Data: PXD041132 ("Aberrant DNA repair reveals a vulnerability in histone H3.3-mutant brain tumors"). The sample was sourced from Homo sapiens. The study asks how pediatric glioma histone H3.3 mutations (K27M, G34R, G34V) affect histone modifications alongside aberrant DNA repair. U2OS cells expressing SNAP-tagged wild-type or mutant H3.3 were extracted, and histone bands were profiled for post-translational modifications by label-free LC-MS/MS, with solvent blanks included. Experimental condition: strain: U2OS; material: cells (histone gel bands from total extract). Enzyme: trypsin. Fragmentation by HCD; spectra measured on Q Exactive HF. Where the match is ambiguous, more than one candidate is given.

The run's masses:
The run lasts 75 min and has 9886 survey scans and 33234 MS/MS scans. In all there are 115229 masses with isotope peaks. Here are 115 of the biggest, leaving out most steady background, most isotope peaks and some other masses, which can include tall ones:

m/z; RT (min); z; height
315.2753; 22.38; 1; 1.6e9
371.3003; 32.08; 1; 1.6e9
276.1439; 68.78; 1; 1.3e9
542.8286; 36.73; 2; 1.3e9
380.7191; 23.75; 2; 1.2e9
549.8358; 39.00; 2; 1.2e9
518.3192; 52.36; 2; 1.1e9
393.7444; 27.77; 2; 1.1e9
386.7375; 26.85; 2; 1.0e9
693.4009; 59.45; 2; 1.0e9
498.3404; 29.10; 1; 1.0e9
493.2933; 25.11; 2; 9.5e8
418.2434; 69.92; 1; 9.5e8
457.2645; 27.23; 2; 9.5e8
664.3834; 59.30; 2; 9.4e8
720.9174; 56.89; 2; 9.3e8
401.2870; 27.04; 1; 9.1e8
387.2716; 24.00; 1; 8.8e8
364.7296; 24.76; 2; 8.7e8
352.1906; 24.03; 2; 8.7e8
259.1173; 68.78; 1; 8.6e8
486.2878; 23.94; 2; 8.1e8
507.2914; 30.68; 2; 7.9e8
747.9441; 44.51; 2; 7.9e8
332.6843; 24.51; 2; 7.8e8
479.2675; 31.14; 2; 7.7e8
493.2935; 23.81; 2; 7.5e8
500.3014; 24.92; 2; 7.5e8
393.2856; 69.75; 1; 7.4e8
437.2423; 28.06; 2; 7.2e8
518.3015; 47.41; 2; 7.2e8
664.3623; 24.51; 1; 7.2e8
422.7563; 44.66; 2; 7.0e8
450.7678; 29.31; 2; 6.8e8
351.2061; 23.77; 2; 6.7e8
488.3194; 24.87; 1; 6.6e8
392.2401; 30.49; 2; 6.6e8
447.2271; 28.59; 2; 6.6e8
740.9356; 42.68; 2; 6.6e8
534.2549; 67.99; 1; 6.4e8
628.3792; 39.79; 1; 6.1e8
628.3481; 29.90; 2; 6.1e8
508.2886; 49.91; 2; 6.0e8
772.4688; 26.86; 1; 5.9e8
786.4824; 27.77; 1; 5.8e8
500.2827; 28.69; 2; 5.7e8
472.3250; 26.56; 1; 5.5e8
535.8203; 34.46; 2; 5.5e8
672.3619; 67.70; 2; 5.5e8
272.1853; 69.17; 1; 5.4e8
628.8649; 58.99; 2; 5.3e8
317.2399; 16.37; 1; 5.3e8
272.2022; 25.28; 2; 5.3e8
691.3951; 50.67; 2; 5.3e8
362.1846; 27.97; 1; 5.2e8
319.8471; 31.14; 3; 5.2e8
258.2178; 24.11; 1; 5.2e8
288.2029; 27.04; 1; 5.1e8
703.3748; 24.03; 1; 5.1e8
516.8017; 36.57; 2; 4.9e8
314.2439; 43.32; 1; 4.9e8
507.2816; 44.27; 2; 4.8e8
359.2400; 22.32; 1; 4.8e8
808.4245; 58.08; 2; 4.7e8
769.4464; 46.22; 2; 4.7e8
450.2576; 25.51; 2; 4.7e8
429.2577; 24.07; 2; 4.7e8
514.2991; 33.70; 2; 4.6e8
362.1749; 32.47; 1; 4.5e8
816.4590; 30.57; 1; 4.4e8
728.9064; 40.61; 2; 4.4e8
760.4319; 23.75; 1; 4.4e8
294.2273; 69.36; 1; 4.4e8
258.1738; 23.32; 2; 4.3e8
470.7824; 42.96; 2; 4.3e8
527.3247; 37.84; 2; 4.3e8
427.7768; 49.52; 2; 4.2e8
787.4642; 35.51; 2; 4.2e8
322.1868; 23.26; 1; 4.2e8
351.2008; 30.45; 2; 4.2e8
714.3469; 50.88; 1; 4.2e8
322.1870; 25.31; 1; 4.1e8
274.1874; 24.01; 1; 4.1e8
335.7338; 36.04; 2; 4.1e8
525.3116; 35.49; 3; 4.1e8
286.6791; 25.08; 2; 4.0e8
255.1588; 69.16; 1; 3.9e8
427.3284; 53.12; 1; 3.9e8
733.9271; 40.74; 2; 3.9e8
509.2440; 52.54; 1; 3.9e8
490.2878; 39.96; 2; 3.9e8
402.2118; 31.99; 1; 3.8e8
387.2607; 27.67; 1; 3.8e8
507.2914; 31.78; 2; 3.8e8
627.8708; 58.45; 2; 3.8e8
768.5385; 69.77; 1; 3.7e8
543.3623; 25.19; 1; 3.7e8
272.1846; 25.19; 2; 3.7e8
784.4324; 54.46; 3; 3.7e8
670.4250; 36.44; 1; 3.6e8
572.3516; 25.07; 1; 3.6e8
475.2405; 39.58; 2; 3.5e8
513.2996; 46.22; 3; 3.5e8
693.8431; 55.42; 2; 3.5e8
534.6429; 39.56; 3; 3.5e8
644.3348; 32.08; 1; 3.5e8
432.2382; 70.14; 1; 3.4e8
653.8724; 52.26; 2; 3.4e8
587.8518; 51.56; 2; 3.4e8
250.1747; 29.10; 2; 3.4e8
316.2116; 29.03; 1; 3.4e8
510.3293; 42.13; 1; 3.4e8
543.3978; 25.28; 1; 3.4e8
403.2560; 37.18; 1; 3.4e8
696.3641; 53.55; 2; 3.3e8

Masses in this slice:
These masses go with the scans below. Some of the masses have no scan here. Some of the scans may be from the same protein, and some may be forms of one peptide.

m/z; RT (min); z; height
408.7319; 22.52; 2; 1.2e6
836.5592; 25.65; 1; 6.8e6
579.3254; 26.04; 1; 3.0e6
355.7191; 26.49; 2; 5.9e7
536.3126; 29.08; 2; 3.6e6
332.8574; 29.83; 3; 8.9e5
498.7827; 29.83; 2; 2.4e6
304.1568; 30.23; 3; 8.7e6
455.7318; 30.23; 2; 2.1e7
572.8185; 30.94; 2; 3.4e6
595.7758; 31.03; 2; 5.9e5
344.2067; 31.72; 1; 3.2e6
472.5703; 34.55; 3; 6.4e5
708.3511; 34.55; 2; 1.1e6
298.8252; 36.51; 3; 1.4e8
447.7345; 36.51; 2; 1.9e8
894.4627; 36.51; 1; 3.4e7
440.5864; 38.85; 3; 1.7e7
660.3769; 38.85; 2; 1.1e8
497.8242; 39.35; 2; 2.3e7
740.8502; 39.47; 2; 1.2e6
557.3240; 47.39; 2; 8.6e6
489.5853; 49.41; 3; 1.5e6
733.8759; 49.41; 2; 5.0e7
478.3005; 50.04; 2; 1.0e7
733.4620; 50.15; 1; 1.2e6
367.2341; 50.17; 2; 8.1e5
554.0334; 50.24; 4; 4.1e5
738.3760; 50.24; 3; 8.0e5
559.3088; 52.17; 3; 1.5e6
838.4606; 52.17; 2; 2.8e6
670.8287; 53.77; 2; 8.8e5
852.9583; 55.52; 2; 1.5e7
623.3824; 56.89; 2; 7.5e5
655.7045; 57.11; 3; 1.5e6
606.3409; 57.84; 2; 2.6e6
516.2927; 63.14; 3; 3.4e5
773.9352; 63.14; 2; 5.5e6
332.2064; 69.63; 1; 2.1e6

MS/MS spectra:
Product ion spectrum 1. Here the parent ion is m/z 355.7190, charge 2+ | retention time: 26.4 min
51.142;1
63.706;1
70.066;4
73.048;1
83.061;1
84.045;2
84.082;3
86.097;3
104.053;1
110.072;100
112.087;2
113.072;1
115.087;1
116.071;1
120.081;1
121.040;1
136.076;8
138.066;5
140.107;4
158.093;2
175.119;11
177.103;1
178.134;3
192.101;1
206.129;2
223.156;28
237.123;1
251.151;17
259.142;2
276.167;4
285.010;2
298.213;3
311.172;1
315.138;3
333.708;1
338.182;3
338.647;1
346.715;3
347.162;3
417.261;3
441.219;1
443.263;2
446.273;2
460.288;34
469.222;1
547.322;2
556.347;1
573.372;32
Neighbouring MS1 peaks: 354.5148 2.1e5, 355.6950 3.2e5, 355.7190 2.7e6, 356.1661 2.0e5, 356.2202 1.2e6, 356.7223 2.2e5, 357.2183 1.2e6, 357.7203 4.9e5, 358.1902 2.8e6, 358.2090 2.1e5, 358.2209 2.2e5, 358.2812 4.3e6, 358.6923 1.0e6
Annotation: no assignments
Candidates, best first: no confident match

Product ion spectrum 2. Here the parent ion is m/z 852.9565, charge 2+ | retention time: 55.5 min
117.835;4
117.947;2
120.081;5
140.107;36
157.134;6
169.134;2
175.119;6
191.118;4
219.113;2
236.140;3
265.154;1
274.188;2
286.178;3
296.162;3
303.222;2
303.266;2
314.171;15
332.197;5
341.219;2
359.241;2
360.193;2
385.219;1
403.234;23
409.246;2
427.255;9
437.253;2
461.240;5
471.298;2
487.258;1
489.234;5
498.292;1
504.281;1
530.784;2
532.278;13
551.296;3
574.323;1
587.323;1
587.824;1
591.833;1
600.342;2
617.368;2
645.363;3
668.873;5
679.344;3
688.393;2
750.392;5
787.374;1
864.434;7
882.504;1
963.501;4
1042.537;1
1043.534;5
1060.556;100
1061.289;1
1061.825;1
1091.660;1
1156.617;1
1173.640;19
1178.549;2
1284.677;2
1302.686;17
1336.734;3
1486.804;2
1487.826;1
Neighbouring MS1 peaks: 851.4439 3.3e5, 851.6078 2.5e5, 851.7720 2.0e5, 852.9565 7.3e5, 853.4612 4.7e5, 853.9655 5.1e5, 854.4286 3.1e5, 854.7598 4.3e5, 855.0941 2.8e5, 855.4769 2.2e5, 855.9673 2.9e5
Annotation: 120.08 imm(F); 175.12 y1; 191.12 a2; 219.11 b2; 274.19 y2; 286.18 int. K[Propionyl]E-CO; 296.16 int. K[Propionyl]E-H2O; 314.17 int. K[Propionyl]E; 332.20 int. FK[Propionyl]; 403.23 b3; 409.25 int. K[Propionyl]EL-H2O; 427.26 int. K[Propionyl]EL; 437.25 y3; 461.24 int. FK[Propionyl]E; 504.28 a4; 530.78 y9++; 532.28 b4; 551.30 y4; 574.32 int. FK[Propionyl]EL; 587.32 y10++; 587.82 y10++ isotope; 617.37 a5; 645.36 b5; 750.39 y6; 864.43 y7; 963.50 y8; 1043.53 y9-NH3; 1060.56 y9; 1156.62 y10-NH3; 1173.64 y10; 1284.68 y11-H2O; 1302.69 y11; 1486.80 y12
Candidates, best first:
#1 AFK[Propionyl]ELPVNAQNYVR, probability 0.90

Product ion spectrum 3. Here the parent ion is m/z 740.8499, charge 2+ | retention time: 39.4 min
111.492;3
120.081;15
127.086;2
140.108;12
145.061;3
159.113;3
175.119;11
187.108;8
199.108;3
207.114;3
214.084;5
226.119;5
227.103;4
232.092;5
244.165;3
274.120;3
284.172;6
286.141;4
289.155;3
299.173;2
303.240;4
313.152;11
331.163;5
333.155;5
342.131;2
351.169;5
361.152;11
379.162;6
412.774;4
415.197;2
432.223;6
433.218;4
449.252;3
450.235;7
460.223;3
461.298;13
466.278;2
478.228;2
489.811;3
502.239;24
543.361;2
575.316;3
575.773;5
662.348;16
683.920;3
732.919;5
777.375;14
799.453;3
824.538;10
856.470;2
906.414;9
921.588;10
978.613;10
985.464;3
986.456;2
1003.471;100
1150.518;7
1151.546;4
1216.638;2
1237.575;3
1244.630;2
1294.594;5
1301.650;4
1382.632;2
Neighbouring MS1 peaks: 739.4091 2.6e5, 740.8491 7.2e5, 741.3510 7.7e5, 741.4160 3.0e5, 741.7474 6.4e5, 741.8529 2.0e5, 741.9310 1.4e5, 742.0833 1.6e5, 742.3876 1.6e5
Annotation: 120.08 imm(F); 145.06 int. SG; 159.11 a2; 175.12 y1; 187.11 b2; 199.11 int. PE-CO; 214.08 int. SGS-H2O; 226.12 b3-H2O; 227.10 int. PE; 232.09 int. SGS; 313.15 b4-H2O; 331.16 b4; 342.13 int. PED; 379.16 int. SGSF; 450.24 a5; 460.22 b5-H2O; 478.23 b5; 502.24 y8++; 575.32 y4; 575.77 y9++; 662.35 y5; 777.38 y6; 906.41 y7; 985.46 y8-H2O; 1003.47 y8; 1237.58 y10; 1294.59 y11
Candidates, best first:
#1 VSGSFPEDSSK[Propionyl]ER, probability 0.90

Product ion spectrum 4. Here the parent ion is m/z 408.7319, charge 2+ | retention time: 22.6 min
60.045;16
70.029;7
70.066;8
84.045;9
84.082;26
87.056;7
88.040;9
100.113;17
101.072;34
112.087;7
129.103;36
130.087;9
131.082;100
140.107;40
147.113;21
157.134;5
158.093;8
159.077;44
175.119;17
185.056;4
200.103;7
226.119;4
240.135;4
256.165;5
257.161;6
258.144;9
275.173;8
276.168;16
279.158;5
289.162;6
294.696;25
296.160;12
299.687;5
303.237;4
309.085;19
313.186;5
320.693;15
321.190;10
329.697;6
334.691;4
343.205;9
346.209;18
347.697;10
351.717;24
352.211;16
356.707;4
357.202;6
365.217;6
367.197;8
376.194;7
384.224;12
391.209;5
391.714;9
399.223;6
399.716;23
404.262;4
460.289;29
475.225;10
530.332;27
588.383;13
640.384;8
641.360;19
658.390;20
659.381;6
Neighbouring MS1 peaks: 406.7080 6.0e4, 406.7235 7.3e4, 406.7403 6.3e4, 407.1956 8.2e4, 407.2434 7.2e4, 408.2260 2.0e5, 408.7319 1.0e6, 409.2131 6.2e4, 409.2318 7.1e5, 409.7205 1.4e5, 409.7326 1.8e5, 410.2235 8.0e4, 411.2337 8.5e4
Annotation: 60.05 a1; 84.05 imm(Q-NH3); 84.08 imm(K-NH3); 101.07 imm(Q); 129.10 y1-H2O; 130.09 y1-NH3; 131.08 a2; 147.11 y1; 159.08 b2; 257.16 y2-H2O; 258.14 y2-NH3; 275.17 y2; 329.70 y5++; 346.21 y3; 356.71 y6-NH3++; 365.22 y6++; 384.22 int. AQK[Propionyl]; 530.33 y4; 641.36 y5-NH3; 658.39 y5
Candidates, best first:
#1 SAQK[Propionyl]AQK, probability 0.90

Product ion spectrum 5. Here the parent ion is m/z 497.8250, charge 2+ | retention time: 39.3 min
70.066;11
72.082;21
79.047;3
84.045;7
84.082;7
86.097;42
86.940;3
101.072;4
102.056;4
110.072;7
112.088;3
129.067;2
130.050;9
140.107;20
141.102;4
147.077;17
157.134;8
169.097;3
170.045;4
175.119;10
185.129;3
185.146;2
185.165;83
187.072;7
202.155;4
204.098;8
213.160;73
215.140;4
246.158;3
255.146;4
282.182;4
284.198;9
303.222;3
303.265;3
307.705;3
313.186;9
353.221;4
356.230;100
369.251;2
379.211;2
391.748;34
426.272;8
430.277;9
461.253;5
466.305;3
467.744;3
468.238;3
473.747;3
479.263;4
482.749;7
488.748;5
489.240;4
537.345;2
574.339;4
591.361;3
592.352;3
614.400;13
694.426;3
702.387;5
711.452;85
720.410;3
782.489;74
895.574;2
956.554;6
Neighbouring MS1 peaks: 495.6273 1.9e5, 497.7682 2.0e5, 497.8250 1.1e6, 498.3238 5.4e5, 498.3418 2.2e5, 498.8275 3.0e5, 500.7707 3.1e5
Annotation: 70.07 imm(P); 72.08 imm(V); 86.10 imm(L/I); 112.09 imm(R-NH3); 141.10 int. AP-CO; 157.13 int. IA-CO; 169.10 int. AP; 175.12 y1; 185.13 int. IA; 185.17 a2; 213.16 b2; 246.16 y2; 282.18 int. PK[Propionyl]; 284.20 b3; 307.71 y4++; 353.22 int. APK[Propionyl]; 356.23 y5++; 369.25 int. K[Propionyl]K[Propionyl]; 391.75 y6++; 430.28 y3; 466.31 int. PK[Propionyl]K[Propionyl]; 614.40 y4; 694.43 y5-NH3; 711.45 y5; 782.49 y6; 895.57 y7
Candidates, best first:
#1 VIAPK[Propionyl]K[Propionyl]AR, probability 0.90

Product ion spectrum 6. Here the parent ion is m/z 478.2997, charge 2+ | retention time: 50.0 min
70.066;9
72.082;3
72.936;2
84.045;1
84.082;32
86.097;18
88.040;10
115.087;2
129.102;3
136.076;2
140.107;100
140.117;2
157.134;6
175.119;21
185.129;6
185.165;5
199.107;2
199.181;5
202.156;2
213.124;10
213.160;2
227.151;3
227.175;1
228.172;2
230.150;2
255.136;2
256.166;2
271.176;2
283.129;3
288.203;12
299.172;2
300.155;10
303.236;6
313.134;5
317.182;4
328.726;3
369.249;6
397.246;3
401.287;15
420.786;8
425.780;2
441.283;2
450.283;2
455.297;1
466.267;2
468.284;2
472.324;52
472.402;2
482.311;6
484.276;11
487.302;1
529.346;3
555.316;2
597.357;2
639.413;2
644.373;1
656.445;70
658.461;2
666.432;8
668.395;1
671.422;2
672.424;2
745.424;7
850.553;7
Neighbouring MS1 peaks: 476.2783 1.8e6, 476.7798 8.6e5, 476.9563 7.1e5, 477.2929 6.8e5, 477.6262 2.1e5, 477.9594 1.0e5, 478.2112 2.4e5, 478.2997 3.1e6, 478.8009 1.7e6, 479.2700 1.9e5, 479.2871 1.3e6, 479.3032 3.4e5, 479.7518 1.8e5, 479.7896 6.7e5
Annotation: 86.10 imm(L/I); 88.04 a1; 157.13 int. LA-CO; 175.12 y1; 185.13 int. LA; 199.18 int. IL-CO; 227.18 int. IL; 256.17 int. LAA; 271.18 y2-NH3; 283.13 b2-NH3; 288.20 y2; 300.16 b2; 328.73 y6++; 369.25 int. K[Propionyl]LA; 401.29 y3; 420.79 y7++; 455.30 y4-NH3; 466.27 b4-H2O; 472.32 y4; 484.28 b4; 555.32 b5; 639.41 y6-NH3; 656.45 y6; 668.40 b6
Candidates, best first:
#1 DK[Propionyl]LAAILR, probability 0.90

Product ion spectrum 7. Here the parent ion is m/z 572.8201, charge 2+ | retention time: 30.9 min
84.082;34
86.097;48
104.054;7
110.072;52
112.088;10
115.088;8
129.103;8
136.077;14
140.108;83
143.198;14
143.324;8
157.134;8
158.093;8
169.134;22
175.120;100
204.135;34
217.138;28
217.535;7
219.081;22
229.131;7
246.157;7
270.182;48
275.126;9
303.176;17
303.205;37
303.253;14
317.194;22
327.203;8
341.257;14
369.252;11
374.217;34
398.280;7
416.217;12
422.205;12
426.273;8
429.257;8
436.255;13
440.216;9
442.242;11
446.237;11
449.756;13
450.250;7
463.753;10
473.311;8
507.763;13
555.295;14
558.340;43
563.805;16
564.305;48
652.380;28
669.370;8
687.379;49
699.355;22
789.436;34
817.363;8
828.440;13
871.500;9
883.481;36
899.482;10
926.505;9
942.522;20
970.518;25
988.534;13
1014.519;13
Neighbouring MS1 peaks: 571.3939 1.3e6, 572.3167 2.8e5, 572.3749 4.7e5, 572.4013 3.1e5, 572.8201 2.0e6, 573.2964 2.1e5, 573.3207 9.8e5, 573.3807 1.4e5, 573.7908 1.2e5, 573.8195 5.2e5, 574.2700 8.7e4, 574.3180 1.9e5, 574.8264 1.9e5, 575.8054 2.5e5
Annotation: 86.10 imm(L/I); 104.05 imm(M); 112.09 imm(R-NH3); 158.09 y1-NH3; 175.12 y1; 217.14 a2; 229.13 y2-NH3; 246.16 y2; 317.19 y3; 429.26 b3; 442.24 y7-NH3++; 446.24 y4; 507.76 y8-NH3++; 564.31 precursor-NH3++; 699.36 y6-NH3; 828.44 b6; 883.48 y7-NH3; 899.48 b7; 942.52 a8; 970.52 b8; 1014.52 y8-NH3
Candidates, best first:
#1 LMK[Propionyl]NREAAR, probability 0.90

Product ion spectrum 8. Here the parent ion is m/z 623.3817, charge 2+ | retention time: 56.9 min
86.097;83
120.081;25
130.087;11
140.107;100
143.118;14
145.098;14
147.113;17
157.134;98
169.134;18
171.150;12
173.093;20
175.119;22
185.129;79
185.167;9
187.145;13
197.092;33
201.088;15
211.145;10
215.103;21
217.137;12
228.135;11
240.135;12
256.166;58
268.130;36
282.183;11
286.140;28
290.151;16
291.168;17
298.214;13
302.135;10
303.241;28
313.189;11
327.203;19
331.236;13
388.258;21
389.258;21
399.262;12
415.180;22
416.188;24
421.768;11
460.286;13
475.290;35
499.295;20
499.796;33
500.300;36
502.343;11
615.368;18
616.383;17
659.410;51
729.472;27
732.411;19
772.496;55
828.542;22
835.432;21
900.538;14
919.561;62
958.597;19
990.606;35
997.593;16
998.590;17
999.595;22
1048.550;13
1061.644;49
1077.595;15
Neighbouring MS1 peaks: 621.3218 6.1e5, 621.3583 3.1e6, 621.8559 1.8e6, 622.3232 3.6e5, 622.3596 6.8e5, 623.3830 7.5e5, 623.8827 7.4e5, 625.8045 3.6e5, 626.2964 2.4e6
Annotation: 86.10 imm(L/I); 120.08 imm(F); 130.09 y1-NH3; 147.11 y1; 157.13 a2; 185.13 b2; 256.17 b3; 290.15 int. AAF; 291.17 y3; 298.21 int. LK[Propionyl]; 327.20 b4; 460.29 y7++; 475.29 y4; 659.41 y5; 772.50 y6; 919.56 y7; 990.61 y8; 1061.64 y9
Candidates, best first:
#1 ALAAFLK[Propionyl]K[Propionyl]SGK, probability 0.90

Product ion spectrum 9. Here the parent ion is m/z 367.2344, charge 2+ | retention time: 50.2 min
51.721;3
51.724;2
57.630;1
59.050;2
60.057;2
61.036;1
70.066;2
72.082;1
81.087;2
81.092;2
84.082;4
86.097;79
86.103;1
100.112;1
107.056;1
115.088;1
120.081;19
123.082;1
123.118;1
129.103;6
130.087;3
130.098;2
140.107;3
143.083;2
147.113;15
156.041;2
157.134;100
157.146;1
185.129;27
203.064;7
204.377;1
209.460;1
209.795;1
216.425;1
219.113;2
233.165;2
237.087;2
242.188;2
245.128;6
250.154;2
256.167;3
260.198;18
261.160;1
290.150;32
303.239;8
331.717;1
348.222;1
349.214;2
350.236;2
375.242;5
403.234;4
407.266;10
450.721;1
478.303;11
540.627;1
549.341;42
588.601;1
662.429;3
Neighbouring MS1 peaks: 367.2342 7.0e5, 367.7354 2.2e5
Relative to scan 8, this peptide measures about 512.29 Da lighter. The peaks in common include scan 8's b2, b3 and y1. Moved by the same mass: that scan's y6 to 260.20 (y2 here), y7 to 407.27 (y3 here), y8 to 478.30 (y4 here), y9 to 549.34 (y5 here).
Annotation: 84.08 imm(K-NH3); 86.10 imm(L/I); 115.09 int. AA-CO; 120.08 imm(F); 129.10 y1-H2O; 130.09 y1-NH3; 143.08 int. AA; 147.11 y1; 157.13 a2; 185.13 b2; 219.11 int. AF; 233.17 int. FL-CO; 242.19 y2-H2O; 256.17 b3; 260.20 y2; 261.16 int. FL; 290.15 int. AAF; 331.72 y6++; 403.23 int. LAAF; 407.27 y3; 478.30 y4; 549.34 y5; 662.43 y6
Candidates, best first:
#1 ALAAFLK, probability 0.98

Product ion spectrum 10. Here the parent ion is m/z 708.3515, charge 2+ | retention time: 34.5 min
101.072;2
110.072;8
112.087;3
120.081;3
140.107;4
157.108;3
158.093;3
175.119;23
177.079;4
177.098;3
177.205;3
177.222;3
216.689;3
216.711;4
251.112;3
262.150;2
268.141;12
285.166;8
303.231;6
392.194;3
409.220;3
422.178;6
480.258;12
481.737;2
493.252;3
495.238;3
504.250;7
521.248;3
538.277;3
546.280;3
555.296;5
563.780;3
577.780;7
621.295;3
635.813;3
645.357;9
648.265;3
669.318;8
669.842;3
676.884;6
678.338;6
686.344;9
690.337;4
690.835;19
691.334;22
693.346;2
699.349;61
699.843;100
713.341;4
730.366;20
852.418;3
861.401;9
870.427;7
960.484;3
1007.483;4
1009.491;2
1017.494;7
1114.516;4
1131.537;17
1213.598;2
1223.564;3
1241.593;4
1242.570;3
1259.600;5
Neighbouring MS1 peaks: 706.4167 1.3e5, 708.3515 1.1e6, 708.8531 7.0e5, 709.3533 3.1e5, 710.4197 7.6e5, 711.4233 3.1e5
Annotation: 101.07 a1; 110.07 imm(H); 112.09 imm(R-NH3); 120.08 imm(F); 157.11 y1-H2O; 158.09 y1-NH3; 175.12 y1; 262.15 y2; 268.14 b2-NH3; 285.17 b2; 392.19 b7++; 409.22 y3; 495.24 b9-H2O++; 504.25 b9++; 538.28 b5-NH3; 546.28 y4; 555.30 b5; 577.78 b10++; 621.30 b11++; 635.81 y11-NH3++; 669.32 b6-NH3; 686.34 b6; 699.35 precursor-H2O++; 699.84 precursor-NH3++; 713.34 y6-NH3; 730.37 y6; 852.42 b8-H2O; 861.40 y7; 870.43 b8; 960.48 y8; 1007.48 b9; 1017.49 y9; 1114.52 y10-NH3; 1131.54 y10; 1213.60 a11; 1223.56 b11-H2O; 1241.59 b11
Candidates, best first:
#1 QRNGVMPSHFSR, probability 0.95
#2 RQNGVMPSHFSR, probability 0.05

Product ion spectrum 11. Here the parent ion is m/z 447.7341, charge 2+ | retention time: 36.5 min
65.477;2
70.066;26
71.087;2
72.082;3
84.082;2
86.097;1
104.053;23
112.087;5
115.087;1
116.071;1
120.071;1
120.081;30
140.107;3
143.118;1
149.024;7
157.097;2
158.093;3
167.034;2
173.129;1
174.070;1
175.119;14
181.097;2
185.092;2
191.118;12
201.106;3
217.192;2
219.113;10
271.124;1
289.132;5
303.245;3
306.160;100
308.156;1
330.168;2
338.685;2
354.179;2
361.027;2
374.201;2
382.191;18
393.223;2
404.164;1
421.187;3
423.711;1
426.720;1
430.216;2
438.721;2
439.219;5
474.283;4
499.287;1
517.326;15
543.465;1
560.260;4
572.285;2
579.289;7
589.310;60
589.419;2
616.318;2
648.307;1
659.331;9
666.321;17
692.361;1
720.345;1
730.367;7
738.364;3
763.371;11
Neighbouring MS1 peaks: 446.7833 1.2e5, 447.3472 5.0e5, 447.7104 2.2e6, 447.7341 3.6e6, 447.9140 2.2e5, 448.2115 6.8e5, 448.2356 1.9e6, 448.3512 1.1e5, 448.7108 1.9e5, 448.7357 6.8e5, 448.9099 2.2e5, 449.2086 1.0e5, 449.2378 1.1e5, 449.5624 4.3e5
Annotation: 72.08 imm(V); 104.05 imm(M); 112.09 imm(R-NH3); 120.08 imm(F); 158.09 y1-NH3; 175.12 y1; 191.12 a2; 219.11 b2; 289.13 y2-NH3; 306.16 y2; 330.17 y5-NH3++; 338.69 y5++; 374.20 y6++; 404.16 y3-NH3; 421.19 y3; 439.22 precursor-NH3++; 474.28 b4; 560.26 y4-NH3; 572.29 b5-NH3; 589.31 b5; 659.33 y5-NH3; 692.36 a6; 720.35 b6; 730.37 y6-NH3
Candidates, best first:
#1 FAVRDMR, probability 0.95
Another precursor seems to contribute: MPSGEFAR, 2+, precursor 447.71. Ions: 393.22 y3; 579.29 y5; 666.32 y6; 763.37 y7

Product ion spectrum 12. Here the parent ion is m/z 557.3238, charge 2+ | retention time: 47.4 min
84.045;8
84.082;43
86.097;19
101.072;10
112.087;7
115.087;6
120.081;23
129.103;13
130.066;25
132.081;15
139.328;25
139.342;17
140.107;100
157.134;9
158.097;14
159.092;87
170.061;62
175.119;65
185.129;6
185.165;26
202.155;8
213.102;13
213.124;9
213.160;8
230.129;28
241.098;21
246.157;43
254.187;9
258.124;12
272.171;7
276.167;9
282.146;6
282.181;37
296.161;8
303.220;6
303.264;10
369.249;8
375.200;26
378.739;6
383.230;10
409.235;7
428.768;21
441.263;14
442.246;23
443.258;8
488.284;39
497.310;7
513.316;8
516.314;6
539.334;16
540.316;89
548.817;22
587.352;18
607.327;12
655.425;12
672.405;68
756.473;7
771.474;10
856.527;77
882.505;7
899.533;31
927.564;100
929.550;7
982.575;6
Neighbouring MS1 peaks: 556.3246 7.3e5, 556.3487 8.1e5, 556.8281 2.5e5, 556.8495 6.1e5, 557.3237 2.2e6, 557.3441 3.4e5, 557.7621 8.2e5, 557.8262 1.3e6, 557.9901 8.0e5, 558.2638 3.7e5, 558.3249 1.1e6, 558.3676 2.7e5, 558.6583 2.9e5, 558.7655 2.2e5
Annotation: 84.05 imm(E-H2O); 86.10 imm(L/I); 112.09 imm(R-NH3); 159.09 imm(W); 175.12 y1; 230.13 a2; 246.16 y2; 258.12 b2; 369.25 int. K[Propionyl]K[Propionyl]; 375.20 y3; 428.77 y6++; 442.25 b3; 488.28 y4; 548.82 precursor-NH3++; 672.41 y5; 856.53 y6; 927.56 y7
Candidates, best first:
#1 WAK[Propionyl]K[Propionyl]IEAR, probability 0.90

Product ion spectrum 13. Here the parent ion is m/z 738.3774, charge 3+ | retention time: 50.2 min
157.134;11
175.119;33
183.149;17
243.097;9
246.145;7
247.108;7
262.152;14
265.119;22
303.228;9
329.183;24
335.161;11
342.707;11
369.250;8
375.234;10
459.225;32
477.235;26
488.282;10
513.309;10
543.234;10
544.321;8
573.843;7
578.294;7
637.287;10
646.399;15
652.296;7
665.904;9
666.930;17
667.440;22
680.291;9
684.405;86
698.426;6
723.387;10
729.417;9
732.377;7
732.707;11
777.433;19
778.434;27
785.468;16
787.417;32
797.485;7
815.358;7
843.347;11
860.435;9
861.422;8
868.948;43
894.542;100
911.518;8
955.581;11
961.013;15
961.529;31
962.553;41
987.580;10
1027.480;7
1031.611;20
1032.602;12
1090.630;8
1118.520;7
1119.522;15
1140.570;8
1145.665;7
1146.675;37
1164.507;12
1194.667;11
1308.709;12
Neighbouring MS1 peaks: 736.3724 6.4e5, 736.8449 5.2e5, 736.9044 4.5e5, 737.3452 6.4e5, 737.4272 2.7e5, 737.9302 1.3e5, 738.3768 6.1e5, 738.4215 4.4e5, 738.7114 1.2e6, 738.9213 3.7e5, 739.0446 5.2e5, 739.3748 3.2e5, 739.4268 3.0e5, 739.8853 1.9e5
Annotation: 175.12 y1; 265.12 a2; 342.71 y6++; 459.23 b3-H2O; 477.24 b3; 488.28 y4; 680.29 b5-NH3; 684.41 y6; 723.39 y12++; 732.38 precursor-H2O+++; 732.71 precursor-NH3+++; 787.42 y14++; 797.49 y7; 860.44 y15-NH3++; 868.95 y15++; 894.54 y8; 961.01 y16++; 1164.51 b9-H2O; 1194.67 y10; 1308.71 y11
Candidates, best first:
#1 EYK[Propionyl]YGAHNYHPLPVALER, probability 0.90

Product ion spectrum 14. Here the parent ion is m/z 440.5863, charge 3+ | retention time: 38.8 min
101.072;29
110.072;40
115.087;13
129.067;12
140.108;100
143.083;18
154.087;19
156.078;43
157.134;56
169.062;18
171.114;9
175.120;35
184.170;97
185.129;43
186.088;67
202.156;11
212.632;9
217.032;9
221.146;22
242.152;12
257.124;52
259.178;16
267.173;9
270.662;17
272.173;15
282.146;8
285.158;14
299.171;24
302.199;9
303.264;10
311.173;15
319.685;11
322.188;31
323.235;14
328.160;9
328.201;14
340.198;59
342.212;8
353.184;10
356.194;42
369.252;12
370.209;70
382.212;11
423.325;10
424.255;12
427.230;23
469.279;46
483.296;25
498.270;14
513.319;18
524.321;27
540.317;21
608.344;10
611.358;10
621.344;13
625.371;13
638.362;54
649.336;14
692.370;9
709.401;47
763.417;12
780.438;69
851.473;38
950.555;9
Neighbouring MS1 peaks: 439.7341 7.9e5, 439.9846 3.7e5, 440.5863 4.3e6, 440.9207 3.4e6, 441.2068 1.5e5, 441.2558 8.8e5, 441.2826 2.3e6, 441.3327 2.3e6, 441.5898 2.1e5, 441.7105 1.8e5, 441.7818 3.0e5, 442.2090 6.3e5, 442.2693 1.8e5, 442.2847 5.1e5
Annotation: 101.07 imm(Q); 110.07 imm(H); 115.09 int. AA-CO; 129.07 int. AG; 143.08 int. AA; 156.08 y1; 157.13 a2; 171.11 int. VA; 185.13 b2; 186.09 int. GQ; 242.15 b3; 257.12 int. AGQ; 285.16 int. GQV; 299.17 int. NK[Propionyl]; 311.17 y4-NH3++; 319.69 y4++; 322.19 y2-H2O; 328.16 int. AAAN; 340.20 y2; 342.21 a4; 353.18 b4-NH3; 356.19 int. AGQV; 369.25 int. K[Propionyl]K[Propionyl]; 370.21 b4; 382.21 y6-NH3++; 469.28 b5; 483.30 int. NK[Propionyl]K[Propionyl]; 524.32 y3; 540.32 b6; 611.36 b7; 621.34 y4-NH3; 638.36 y4; 692.37 y5-NH3; 709.40 y5; 763.42 y6-NH3; 780.44 y6; 851.47 y7; 950.56 y8
Candidates, best first:
#1 IAGQVAAANK[Propionyl]K[Propionyl]H, probability 0.90

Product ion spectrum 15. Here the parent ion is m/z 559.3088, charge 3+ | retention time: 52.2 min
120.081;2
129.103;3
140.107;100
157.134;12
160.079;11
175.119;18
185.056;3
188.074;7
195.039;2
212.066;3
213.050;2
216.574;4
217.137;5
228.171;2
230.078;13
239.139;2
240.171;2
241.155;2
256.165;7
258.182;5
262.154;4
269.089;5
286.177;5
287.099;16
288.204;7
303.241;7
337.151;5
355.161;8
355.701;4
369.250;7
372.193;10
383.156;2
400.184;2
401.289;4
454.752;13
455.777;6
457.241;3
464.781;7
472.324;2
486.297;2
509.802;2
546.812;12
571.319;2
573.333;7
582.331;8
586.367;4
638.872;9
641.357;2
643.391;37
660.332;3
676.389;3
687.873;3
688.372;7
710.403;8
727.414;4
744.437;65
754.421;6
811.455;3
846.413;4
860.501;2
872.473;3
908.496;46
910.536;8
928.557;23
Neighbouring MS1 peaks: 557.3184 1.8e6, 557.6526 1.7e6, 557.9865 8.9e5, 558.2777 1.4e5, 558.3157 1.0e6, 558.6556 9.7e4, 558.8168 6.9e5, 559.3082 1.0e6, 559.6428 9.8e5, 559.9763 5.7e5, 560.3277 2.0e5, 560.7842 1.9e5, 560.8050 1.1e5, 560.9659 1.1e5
Annotation: 175.12 y1; 212.07 b2-H2O; 213.05 b2-NH3; 230.08 b2; 269.09 b3-H2O; 287.10 b3; 288.20 y2; 355.70 y6++; 369.25 int. LAK[Propionyl]; 383.16 b4-NH3; 400.18 b4; 401.29 y3; 454.75 y8++; 546.81 y9++; 573.33 y5; 582.33 y10++; 638.87 y11++; 908.50 y8
Candidates, best first:
#1 DNGLLAK[Propionyl]PTHGDIIR, probability 0.90

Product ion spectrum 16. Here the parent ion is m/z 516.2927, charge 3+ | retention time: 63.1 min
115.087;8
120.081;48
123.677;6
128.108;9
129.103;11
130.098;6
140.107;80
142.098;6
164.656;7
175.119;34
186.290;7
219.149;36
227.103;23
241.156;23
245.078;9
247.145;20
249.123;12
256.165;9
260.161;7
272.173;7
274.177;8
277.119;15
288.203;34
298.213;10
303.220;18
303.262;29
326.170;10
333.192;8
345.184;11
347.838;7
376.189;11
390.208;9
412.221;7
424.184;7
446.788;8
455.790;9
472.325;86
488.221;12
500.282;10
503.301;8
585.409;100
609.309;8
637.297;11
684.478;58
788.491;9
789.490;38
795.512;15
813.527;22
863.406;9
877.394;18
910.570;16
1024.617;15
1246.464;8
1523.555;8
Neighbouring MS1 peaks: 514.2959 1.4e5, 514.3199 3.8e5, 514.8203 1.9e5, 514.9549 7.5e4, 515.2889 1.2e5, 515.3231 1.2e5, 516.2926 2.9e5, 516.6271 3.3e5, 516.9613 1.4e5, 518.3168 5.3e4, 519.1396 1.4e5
Annotation: 120.08 imm(F); 175.12 y1; 219.15 a2; 227.10 int. PE; 247.15 b2; 249.12 int. FE-CO; 277.12 int. FE; 288.20 y2; 298.21 int. LK[Propionyl]; 326.17 int. PEV; 376.19 b3; 424.18 int. FEF; 446.79 y7-H2O++; 455.79 y7++; 472.33 y3; 585.41 y4; 609.31 a6; 637.30 b6; 684.48 y5; 795.51 y6-H2O; 813.53 y6; 863.41 b8; 910.57 y7; 1024.62 y9
Candidates, best first:
#1 VFEFGGPEVLK[Propionyl]LR, probability 0.90

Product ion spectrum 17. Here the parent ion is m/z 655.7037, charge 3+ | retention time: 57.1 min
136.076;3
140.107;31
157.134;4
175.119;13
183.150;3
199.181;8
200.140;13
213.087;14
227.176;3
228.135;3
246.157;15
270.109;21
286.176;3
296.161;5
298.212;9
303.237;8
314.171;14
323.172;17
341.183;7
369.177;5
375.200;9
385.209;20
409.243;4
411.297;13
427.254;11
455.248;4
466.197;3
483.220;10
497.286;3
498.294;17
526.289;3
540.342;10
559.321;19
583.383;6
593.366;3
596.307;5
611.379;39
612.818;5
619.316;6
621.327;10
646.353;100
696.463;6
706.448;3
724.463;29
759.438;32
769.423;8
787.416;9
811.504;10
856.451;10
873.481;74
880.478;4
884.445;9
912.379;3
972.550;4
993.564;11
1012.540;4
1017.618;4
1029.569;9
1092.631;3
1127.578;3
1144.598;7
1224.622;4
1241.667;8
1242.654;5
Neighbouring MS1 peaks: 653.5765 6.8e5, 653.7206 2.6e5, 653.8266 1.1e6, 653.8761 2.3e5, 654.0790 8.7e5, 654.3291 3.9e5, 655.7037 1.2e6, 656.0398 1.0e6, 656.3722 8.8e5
Annotation: 175.12 y1; 199.18 a2; 200.14 int. NI-CO; 213.09 int. PD; 227.18 b2; 228.14 int. NI; 246.16 y2; 270.11 int. PDG; 286.18 int. K[Propionyl]E-CO; 296.16 int. K[Propionyl]E-H2O; 298.21 int. IK[Propionyl]; 314.17 int. K[Propionyl]E; 369.18 int. PDGV; 375.20 y3; 385.21 int. K[Propionyl]EA; 409.24 int. IK[Propionyl]E-H2O; 411.30 b3; 427.25 int. IK[Propionyl]E; 483.22 int. PDGVN; 497.29 b9++; 498.29 int. IK[Propionyl]EA; 540.34 b4; 559.32 y4; 583.38 a5; 593.37 b5-H2O; 596.31 int. PDGVNI; 611.38 b5; 612.82 y11-NH3++; 621.33 y11++; 646.35 y5; 696.46 a6; 706.45 b6-H2O; 724.46 b6; 759.44 y6; 856.45 y7-NH3; 873.48 y7; 972.55 y8; 993.56 b9; 1012.54 y9-NH3; 1029.57 y9; 1092.63 b10; 1127.58 y10-NH3; 1144.60 y10; 1224.62 y11-NH3
Candidates, best first:
#1 IIK[Propionyl]EALPDGVNISK[Propionyl]EAR, probability 0.90

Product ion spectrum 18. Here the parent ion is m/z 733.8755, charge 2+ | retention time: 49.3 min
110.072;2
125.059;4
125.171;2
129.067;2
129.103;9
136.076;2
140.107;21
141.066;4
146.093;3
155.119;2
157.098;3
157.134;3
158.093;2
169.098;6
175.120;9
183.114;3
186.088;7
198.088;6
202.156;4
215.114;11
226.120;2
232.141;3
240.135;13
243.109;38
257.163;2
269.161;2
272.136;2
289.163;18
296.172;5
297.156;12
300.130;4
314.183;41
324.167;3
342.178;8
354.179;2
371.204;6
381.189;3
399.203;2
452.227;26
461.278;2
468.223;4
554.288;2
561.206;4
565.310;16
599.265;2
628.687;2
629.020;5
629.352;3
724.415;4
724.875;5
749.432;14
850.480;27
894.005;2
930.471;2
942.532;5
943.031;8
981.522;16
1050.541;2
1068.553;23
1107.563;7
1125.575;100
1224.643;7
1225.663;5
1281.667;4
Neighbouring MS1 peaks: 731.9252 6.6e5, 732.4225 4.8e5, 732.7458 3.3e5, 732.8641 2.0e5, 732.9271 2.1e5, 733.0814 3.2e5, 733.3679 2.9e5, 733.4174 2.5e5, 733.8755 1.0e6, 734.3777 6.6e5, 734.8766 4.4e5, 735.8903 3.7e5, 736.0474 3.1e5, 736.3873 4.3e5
Annotation: 129.07 int. GA; 129.10 int. GV-CO; 136.08 imm(Y); 157.10 int. GV; 158.09 a3; 175.12 y1; 186.09 b3; 215.11 y2-NH3; 232.14 y2; 243.11 b4; 272.14 y3-NH3; 289.16 y3; 314.18 a5; 324.17 b5-H2O; 342.18 b5; 371.20 a6; 381.19 b6-H2O; 399.20 b6; 452.23 y4; 461.28 int. K[Propionyl]IY; 468.22 b7-H2O; 554.29 y10-H2O++; 565.31 y5; 599.27 b8-H2O; 724.88 precursor-H2O++; 749.43 y6; 850.48 y7; 981.52 y8; 1050.54 y9-H2O; 1068.55 y9; 1107.56 y10-H2O; 1125.58 y10; 1224.64 y11; 1281.67 y12
Candidates, best first:
#1 GGAGVGSMTK[Propionyl]IYGGR, probability 0.90

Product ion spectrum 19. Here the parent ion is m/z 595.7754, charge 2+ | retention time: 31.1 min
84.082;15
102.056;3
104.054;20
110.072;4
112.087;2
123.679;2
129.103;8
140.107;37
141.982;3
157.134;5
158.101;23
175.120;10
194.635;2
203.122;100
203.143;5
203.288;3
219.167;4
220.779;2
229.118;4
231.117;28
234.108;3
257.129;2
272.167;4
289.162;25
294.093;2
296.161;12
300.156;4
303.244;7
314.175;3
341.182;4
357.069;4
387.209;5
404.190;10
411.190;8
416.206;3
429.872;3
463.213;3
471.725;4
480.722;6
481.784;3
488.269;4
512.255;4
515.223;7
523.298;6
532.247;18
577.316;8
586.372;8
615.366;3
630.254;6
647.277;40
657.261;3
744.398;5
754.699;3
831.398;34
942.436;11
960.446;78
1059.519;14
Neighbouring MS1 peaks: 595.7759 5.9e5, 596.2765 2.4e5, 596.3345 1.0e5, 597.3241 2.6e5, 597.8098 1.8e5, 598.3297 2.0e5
Annotation: 102.06 imm(E); 104.05 imm(M); 112.09 imm(R-NH3); 175.12 y1; 203.12 a2; 229.12 int. VE; 231.12 b2; 289.16 y3; 296.16 int. EK[Propionyl]-H2O; 300.16 int. K[Propionyl]D; 314.18 int. EK[Propionyl]; 404.19 y4; 416.21 y7++; 471.73 y8-H2O++; 480.72 y8++; 515.22 y5-NH3; 532.25 y5; 630.25 y6-NH3; 647.28 y6; 831.40 y7; 942.44 y8-H2O; 960.45 y8; 1059.52 y9
Candidates, best first:
#1 MVEK[Propionyl]DQDGGR, probability 0.90

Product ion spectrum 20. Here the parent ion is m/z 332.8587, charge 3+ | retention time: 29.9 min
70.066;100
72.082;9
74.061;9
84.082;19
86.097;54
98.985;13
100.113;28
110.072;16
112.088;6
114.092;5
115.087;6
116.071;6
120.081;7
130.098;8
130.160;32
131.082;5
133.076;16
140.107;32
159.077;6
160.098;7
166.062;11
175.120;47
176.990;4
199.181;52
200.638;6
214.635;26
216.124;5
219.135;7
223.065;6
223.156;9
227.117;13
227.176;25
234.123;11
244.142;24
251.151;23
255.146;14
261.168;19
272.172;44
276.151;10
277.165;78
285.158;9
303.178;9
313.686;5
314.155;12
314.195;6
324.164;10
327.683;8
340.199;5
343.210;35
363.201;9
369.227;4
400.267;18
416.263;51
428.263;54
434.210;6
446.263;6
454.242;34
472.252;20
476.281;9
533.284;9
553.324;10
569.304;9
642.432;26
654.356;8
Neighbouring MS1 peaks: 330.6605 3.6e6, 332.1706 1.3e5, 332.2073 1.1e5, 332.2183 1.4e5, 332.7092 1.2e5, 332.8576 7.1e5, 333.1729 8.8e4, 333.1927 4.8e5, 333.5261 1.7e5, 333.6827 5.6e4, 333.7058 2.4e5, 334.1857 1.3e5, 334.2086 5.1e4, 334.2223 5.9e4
Annotation: 70.07 imm(P); 112.09 imm(R-NH3); 175.12 y1; 214.64 b3++; 227.12 b2-NH3; 244.14 b2; 255.15 y2-NH3; 272.17 y2; 276.15 y5-H2O++; 285.16 y5++; 327.68 b5++; 343.21 y3; 363.20 b6++; 400.27 a3; 428.26 b3; 446.26 y7-H2O++; 454.24 y4-H2O; 472.25 y4; 569.30 y5; 654.36 b5
Candidates, best first:
#1 SRK[Propionyl]PEAPR, probability 0.90

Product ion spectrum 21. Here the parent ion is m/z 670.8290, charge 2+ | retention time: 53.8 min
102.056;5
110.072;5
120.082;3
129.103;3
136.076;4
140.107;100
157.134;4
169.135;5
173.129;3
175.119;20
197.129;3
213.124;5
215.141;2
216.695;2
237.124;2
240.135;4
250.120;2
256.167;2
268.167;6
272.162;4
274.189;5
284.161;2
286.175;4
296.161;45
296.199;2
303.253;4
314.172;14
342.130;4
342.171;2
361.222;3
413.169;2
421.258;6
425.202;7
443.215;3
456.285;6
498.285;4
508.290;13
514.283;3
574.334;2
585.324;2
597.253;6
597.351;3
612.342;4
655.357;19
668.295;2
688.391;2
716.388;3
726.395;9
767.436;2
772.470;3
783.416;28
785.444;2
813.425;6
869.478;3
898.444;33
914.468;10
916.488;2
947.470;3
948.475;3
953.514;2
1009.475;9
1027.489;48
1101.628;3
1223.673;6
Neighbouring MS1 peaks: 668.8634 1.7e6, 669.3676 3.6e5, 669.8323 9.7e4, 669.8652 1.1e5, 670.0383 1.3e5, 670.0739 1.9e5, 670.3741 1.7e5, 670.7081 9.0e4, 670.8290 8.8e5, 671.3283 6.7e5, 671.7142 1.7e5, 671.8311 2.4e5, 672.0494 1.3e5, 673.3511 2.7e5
Annotation: 102.06 a1; 120.08 imm(F); 175.12 y1; 274.19 y2; 286.18 a2; 296.16 b2-H2O; 314.17 b2; 421.26 y3; 425.20 b3-H2O; 443.22 b3; 508.29 y4; 597.25 b5-H2O; 655.36 y5; 668.30 b6-H2O; 726.40 y6; 783.42 y7; 898.44 y8; 1009.48 y9-H2O; 1027.49 y9
Candidates, best first:
#1 EK[Propionyl]EDGAFSFVR, probability 0.90

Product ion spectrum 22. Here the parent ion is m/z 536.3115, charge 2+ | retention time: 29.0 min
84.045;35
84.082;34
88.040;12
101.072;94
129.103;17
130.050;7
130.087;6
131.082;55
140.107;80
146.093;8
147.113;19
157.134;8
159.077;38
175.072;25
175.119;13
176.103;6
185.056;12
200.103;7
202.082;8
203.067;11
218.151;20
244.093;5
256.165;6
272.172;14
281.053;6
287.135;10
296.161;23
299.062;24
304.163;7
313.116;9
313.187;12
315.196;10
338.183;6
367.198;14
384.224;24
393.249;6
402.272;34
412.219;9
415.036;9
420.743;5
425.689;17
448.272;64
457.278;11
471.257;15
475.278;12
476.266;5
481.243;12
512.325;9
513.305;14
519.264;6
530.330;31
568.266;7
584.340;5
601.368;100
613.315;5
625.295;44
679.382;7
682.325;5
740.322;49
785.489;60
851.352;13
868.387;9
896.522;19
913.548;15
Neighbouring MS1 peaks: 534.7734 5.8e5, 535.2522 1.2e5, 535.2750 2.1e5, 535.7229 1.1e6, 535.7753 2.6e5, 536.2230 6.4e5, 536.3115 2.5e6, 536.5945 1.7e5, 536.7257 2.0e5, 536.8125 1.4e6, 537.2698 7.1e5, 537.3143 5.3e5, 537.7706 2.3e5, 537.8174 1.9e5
Against scan 4, the neutral mass is about 255.16 Da heavier. Recurring here: scan 4's b2 and y1. Shifted by that mass, divided by the ion's charge: that scan's y2 to 530.33 (y4 here), y3 to 601.37 (y5 here), y4 to 785.49 (y6 here), y5 to 913.55 (y7 here), y5++ to 457.28 (y7++ here).
Annotation: 84.05 imm(Q-NH3); 84.08 imm(K-NH3); 101.07 imm(Q); 129.10 y1-H2O; 130.09 y1-NH3; 131.08 a2; 147.11 y1; 159.08 b2; 218.15 y2; 287.14 b3; 384.22 int. AQK[Propionyl]; 393.25 y6++; 402.27 y3; 457.28 y7++; 471.26 b4; 513.31 y4-NH3; 530.33 y4; 584.34 y5-NH3; 601.37 y5; 785.49 y6; 896.52 y7-NH3; 913.55 y7
Candidates, best first:
#1 SAQK[Propionyl]AQK[Propionyl]AK, probability 0.90

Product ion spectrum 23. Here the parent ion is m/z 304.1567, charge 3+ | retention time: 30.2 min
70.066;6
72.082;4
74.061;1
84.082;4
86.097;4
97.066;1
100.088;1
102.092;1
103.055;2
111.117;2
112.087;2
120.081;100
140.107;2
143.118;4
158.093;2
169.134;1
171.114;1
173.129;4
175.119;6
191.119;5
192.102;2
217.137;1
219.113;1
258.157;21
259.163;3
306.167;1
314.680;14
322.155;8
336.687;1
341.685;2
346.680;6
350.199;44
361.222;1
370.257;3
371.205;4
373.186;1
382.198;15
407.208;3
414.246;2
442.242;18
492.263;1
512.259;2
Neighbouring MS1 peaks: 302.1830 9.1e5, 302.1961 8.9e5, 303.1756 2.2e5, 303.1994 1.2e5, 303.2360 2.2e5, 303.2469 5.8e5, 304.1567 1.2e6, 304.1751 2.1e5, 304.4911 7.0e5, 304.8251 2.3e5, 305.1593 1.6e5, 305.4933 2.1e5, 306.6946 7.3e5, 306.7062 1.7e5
Relative to scan 11, this peptide measures about 15.99 Da heavier. Shared peaks include scan 11's b2 and y1. Moved by the same mass, divided by the ion's charge: scan 11's y2 to 322.16, y5++ to 346.68, y6++ to 382.20.
Annotation: 72.08 imm(V); 112.09 imm(R-NH3); 120.08 imm(F); 143.12 int. AV-CO; 158.09 y1-NH3; 171.11 int. AV; 175.12 y1; 191.12 a2; 219.11 b2; 258.16 y2-CH4SO; 314.68 y5-CH4SO++; 322.16 y2; 346.68 y5++; 350.20 y6-CH4SO++; 371.21 int. VRD; 373.19 y3-CH4SO; 382.20 y6++; 442.24 int. AVRD
Candidates, best first:
#1 FAVRDM[Oxidation]R, probability 0.90

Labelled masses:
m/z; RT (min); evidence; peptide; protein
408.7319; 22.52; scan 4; SAQK[Propionyl]AQK; EEF1A1 (or a close relative)
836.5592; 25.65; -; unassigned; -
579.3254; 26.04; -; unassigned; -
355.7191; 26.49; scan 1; unassigned; -
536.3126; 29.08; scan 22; SAQK[Propionyl]AQK[Propionyl]AK; EEF1A1 (or a close relative)
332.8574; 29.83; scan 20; SRK[Propionyl]PEAPR; CENPA
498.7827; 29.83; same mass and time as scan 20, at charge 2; SRK[Propionyl]PEAPR; CENPA
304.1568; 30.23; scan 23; FAVRDM[Oxidation]R; EEF1A1 (or a close relative)
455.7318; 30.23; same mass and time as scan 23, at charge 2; FAVRDM[Oxidation]R; EEF1A1 (or a close relative)
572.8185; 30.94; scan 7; LMK[Propionyl]NREAAR; CREB1 (or a close relative)
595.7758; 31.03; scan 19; MVEK[Propionyl]DQDGGR; RPS19
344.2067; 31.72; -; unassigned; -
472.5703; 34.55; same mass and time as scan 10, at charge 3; QRNGVMPSHFSR; RPS19
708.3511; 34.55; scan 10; QRNGVMPSHFSR; RPS19
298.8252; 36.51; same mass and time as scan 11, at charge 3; FAVRDMR; EEF1A1 (or a close relative)
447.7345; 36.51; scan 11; FAVRDMR; EEF1A1 (or a close relative)
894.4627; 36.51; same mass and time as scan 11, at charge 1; FAVRDMR; EEF1A1 (or a close relative)
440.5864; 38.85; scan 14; IAGQVAAANK[Propionyl]K[Propionyl]H; RPS19
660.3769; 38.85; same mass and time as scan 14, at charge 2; IAGQVAAANK[Propionyl]K[Propionyl]H; RPS19
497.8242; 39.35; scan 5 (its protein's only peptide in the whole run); VIAPK[Propionyl]K[Propionyl]AR; C19orf53 (or a close relative) (rests on one peptide)
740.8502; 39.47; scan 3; VSGSFPEDSSK[Propionyl]ER; STX7
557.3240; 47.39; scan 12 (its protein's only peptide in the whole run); WAK[Propionyl]K[Propionyl]IEAR; RPL14 (rests on one peptide)
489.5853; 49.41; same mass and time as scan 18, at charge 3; GGAGVGSMTK[Propionyl]IYGGR; RPS19
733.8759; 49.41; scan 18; GGAGVGSMTK[Propionyl]IYGGR; RPS19
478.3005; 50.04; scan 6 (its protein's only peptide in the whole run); DK[Propionyl]LAAILR; STAB1 (rests on one peptide)
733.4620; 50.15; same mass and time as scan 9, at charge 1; ALAAFLK; RPS19
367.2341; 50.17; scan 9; ALAAFLK; RPS19
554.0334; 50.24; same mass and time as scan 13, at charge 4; EYK[Propionyl]YGAHNYHPLPVALER; OAT
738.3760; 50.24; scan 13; EYK[Propionyl]YGAHNYHPLPVALER; OAT
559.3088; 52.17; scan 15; DNGLLAK[Propionyl]PTHGDIIR; OAT
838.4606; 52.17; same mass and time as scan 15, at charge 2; DNGLLAK[Propionyl]PTHGDIIR; OAT
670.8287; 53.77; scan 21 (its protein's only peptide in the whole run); EK[Propionyl]EDGAFSFVR; SNX17 (rests on one peptide)
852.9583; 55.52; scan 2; AFK[Propionyl]ELPVNAQNYVR; ADSS2
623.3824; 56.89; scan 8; ALAAFLK[Propionyl]K[Propionyl]SGK; RPS19
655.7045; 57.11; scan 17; IIK[Propionyl]EALPDGVNISK[Propionyl]EAR; POLE3
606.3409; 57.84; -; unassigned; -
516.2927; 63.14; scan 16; VFEFGGPEVLK[Propionyl]LR; CRYZ
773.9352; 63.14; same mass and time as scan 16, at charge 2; VFEFGGPEVLK[Propionyl]LR; CRYZ
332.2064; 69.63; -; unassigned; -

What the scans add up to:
- Scans 4, 11, 22 and 23: 3 peptides of Elongation factor 1-alpha 1 (EEF1A1, P68104). These scans cover residues 424-430 and 454-462 of its 462 residues. Each could also come from a close relative.
- Scans 8, 9, 10, 14, 18 and 19: 6 peptides of Small ribosomal subunit protein eS19 (RPS19, P39019). These scans cover residues 17-27, 68-94, 112-121 and 134-145 of its 145 residues.
- Scans 13 and 15: 2 peptides of Ornithine aminotransferase, mitochondrial (OAT, P04181). These scans cover residues 47-64 and 399-413 of its 439 residues.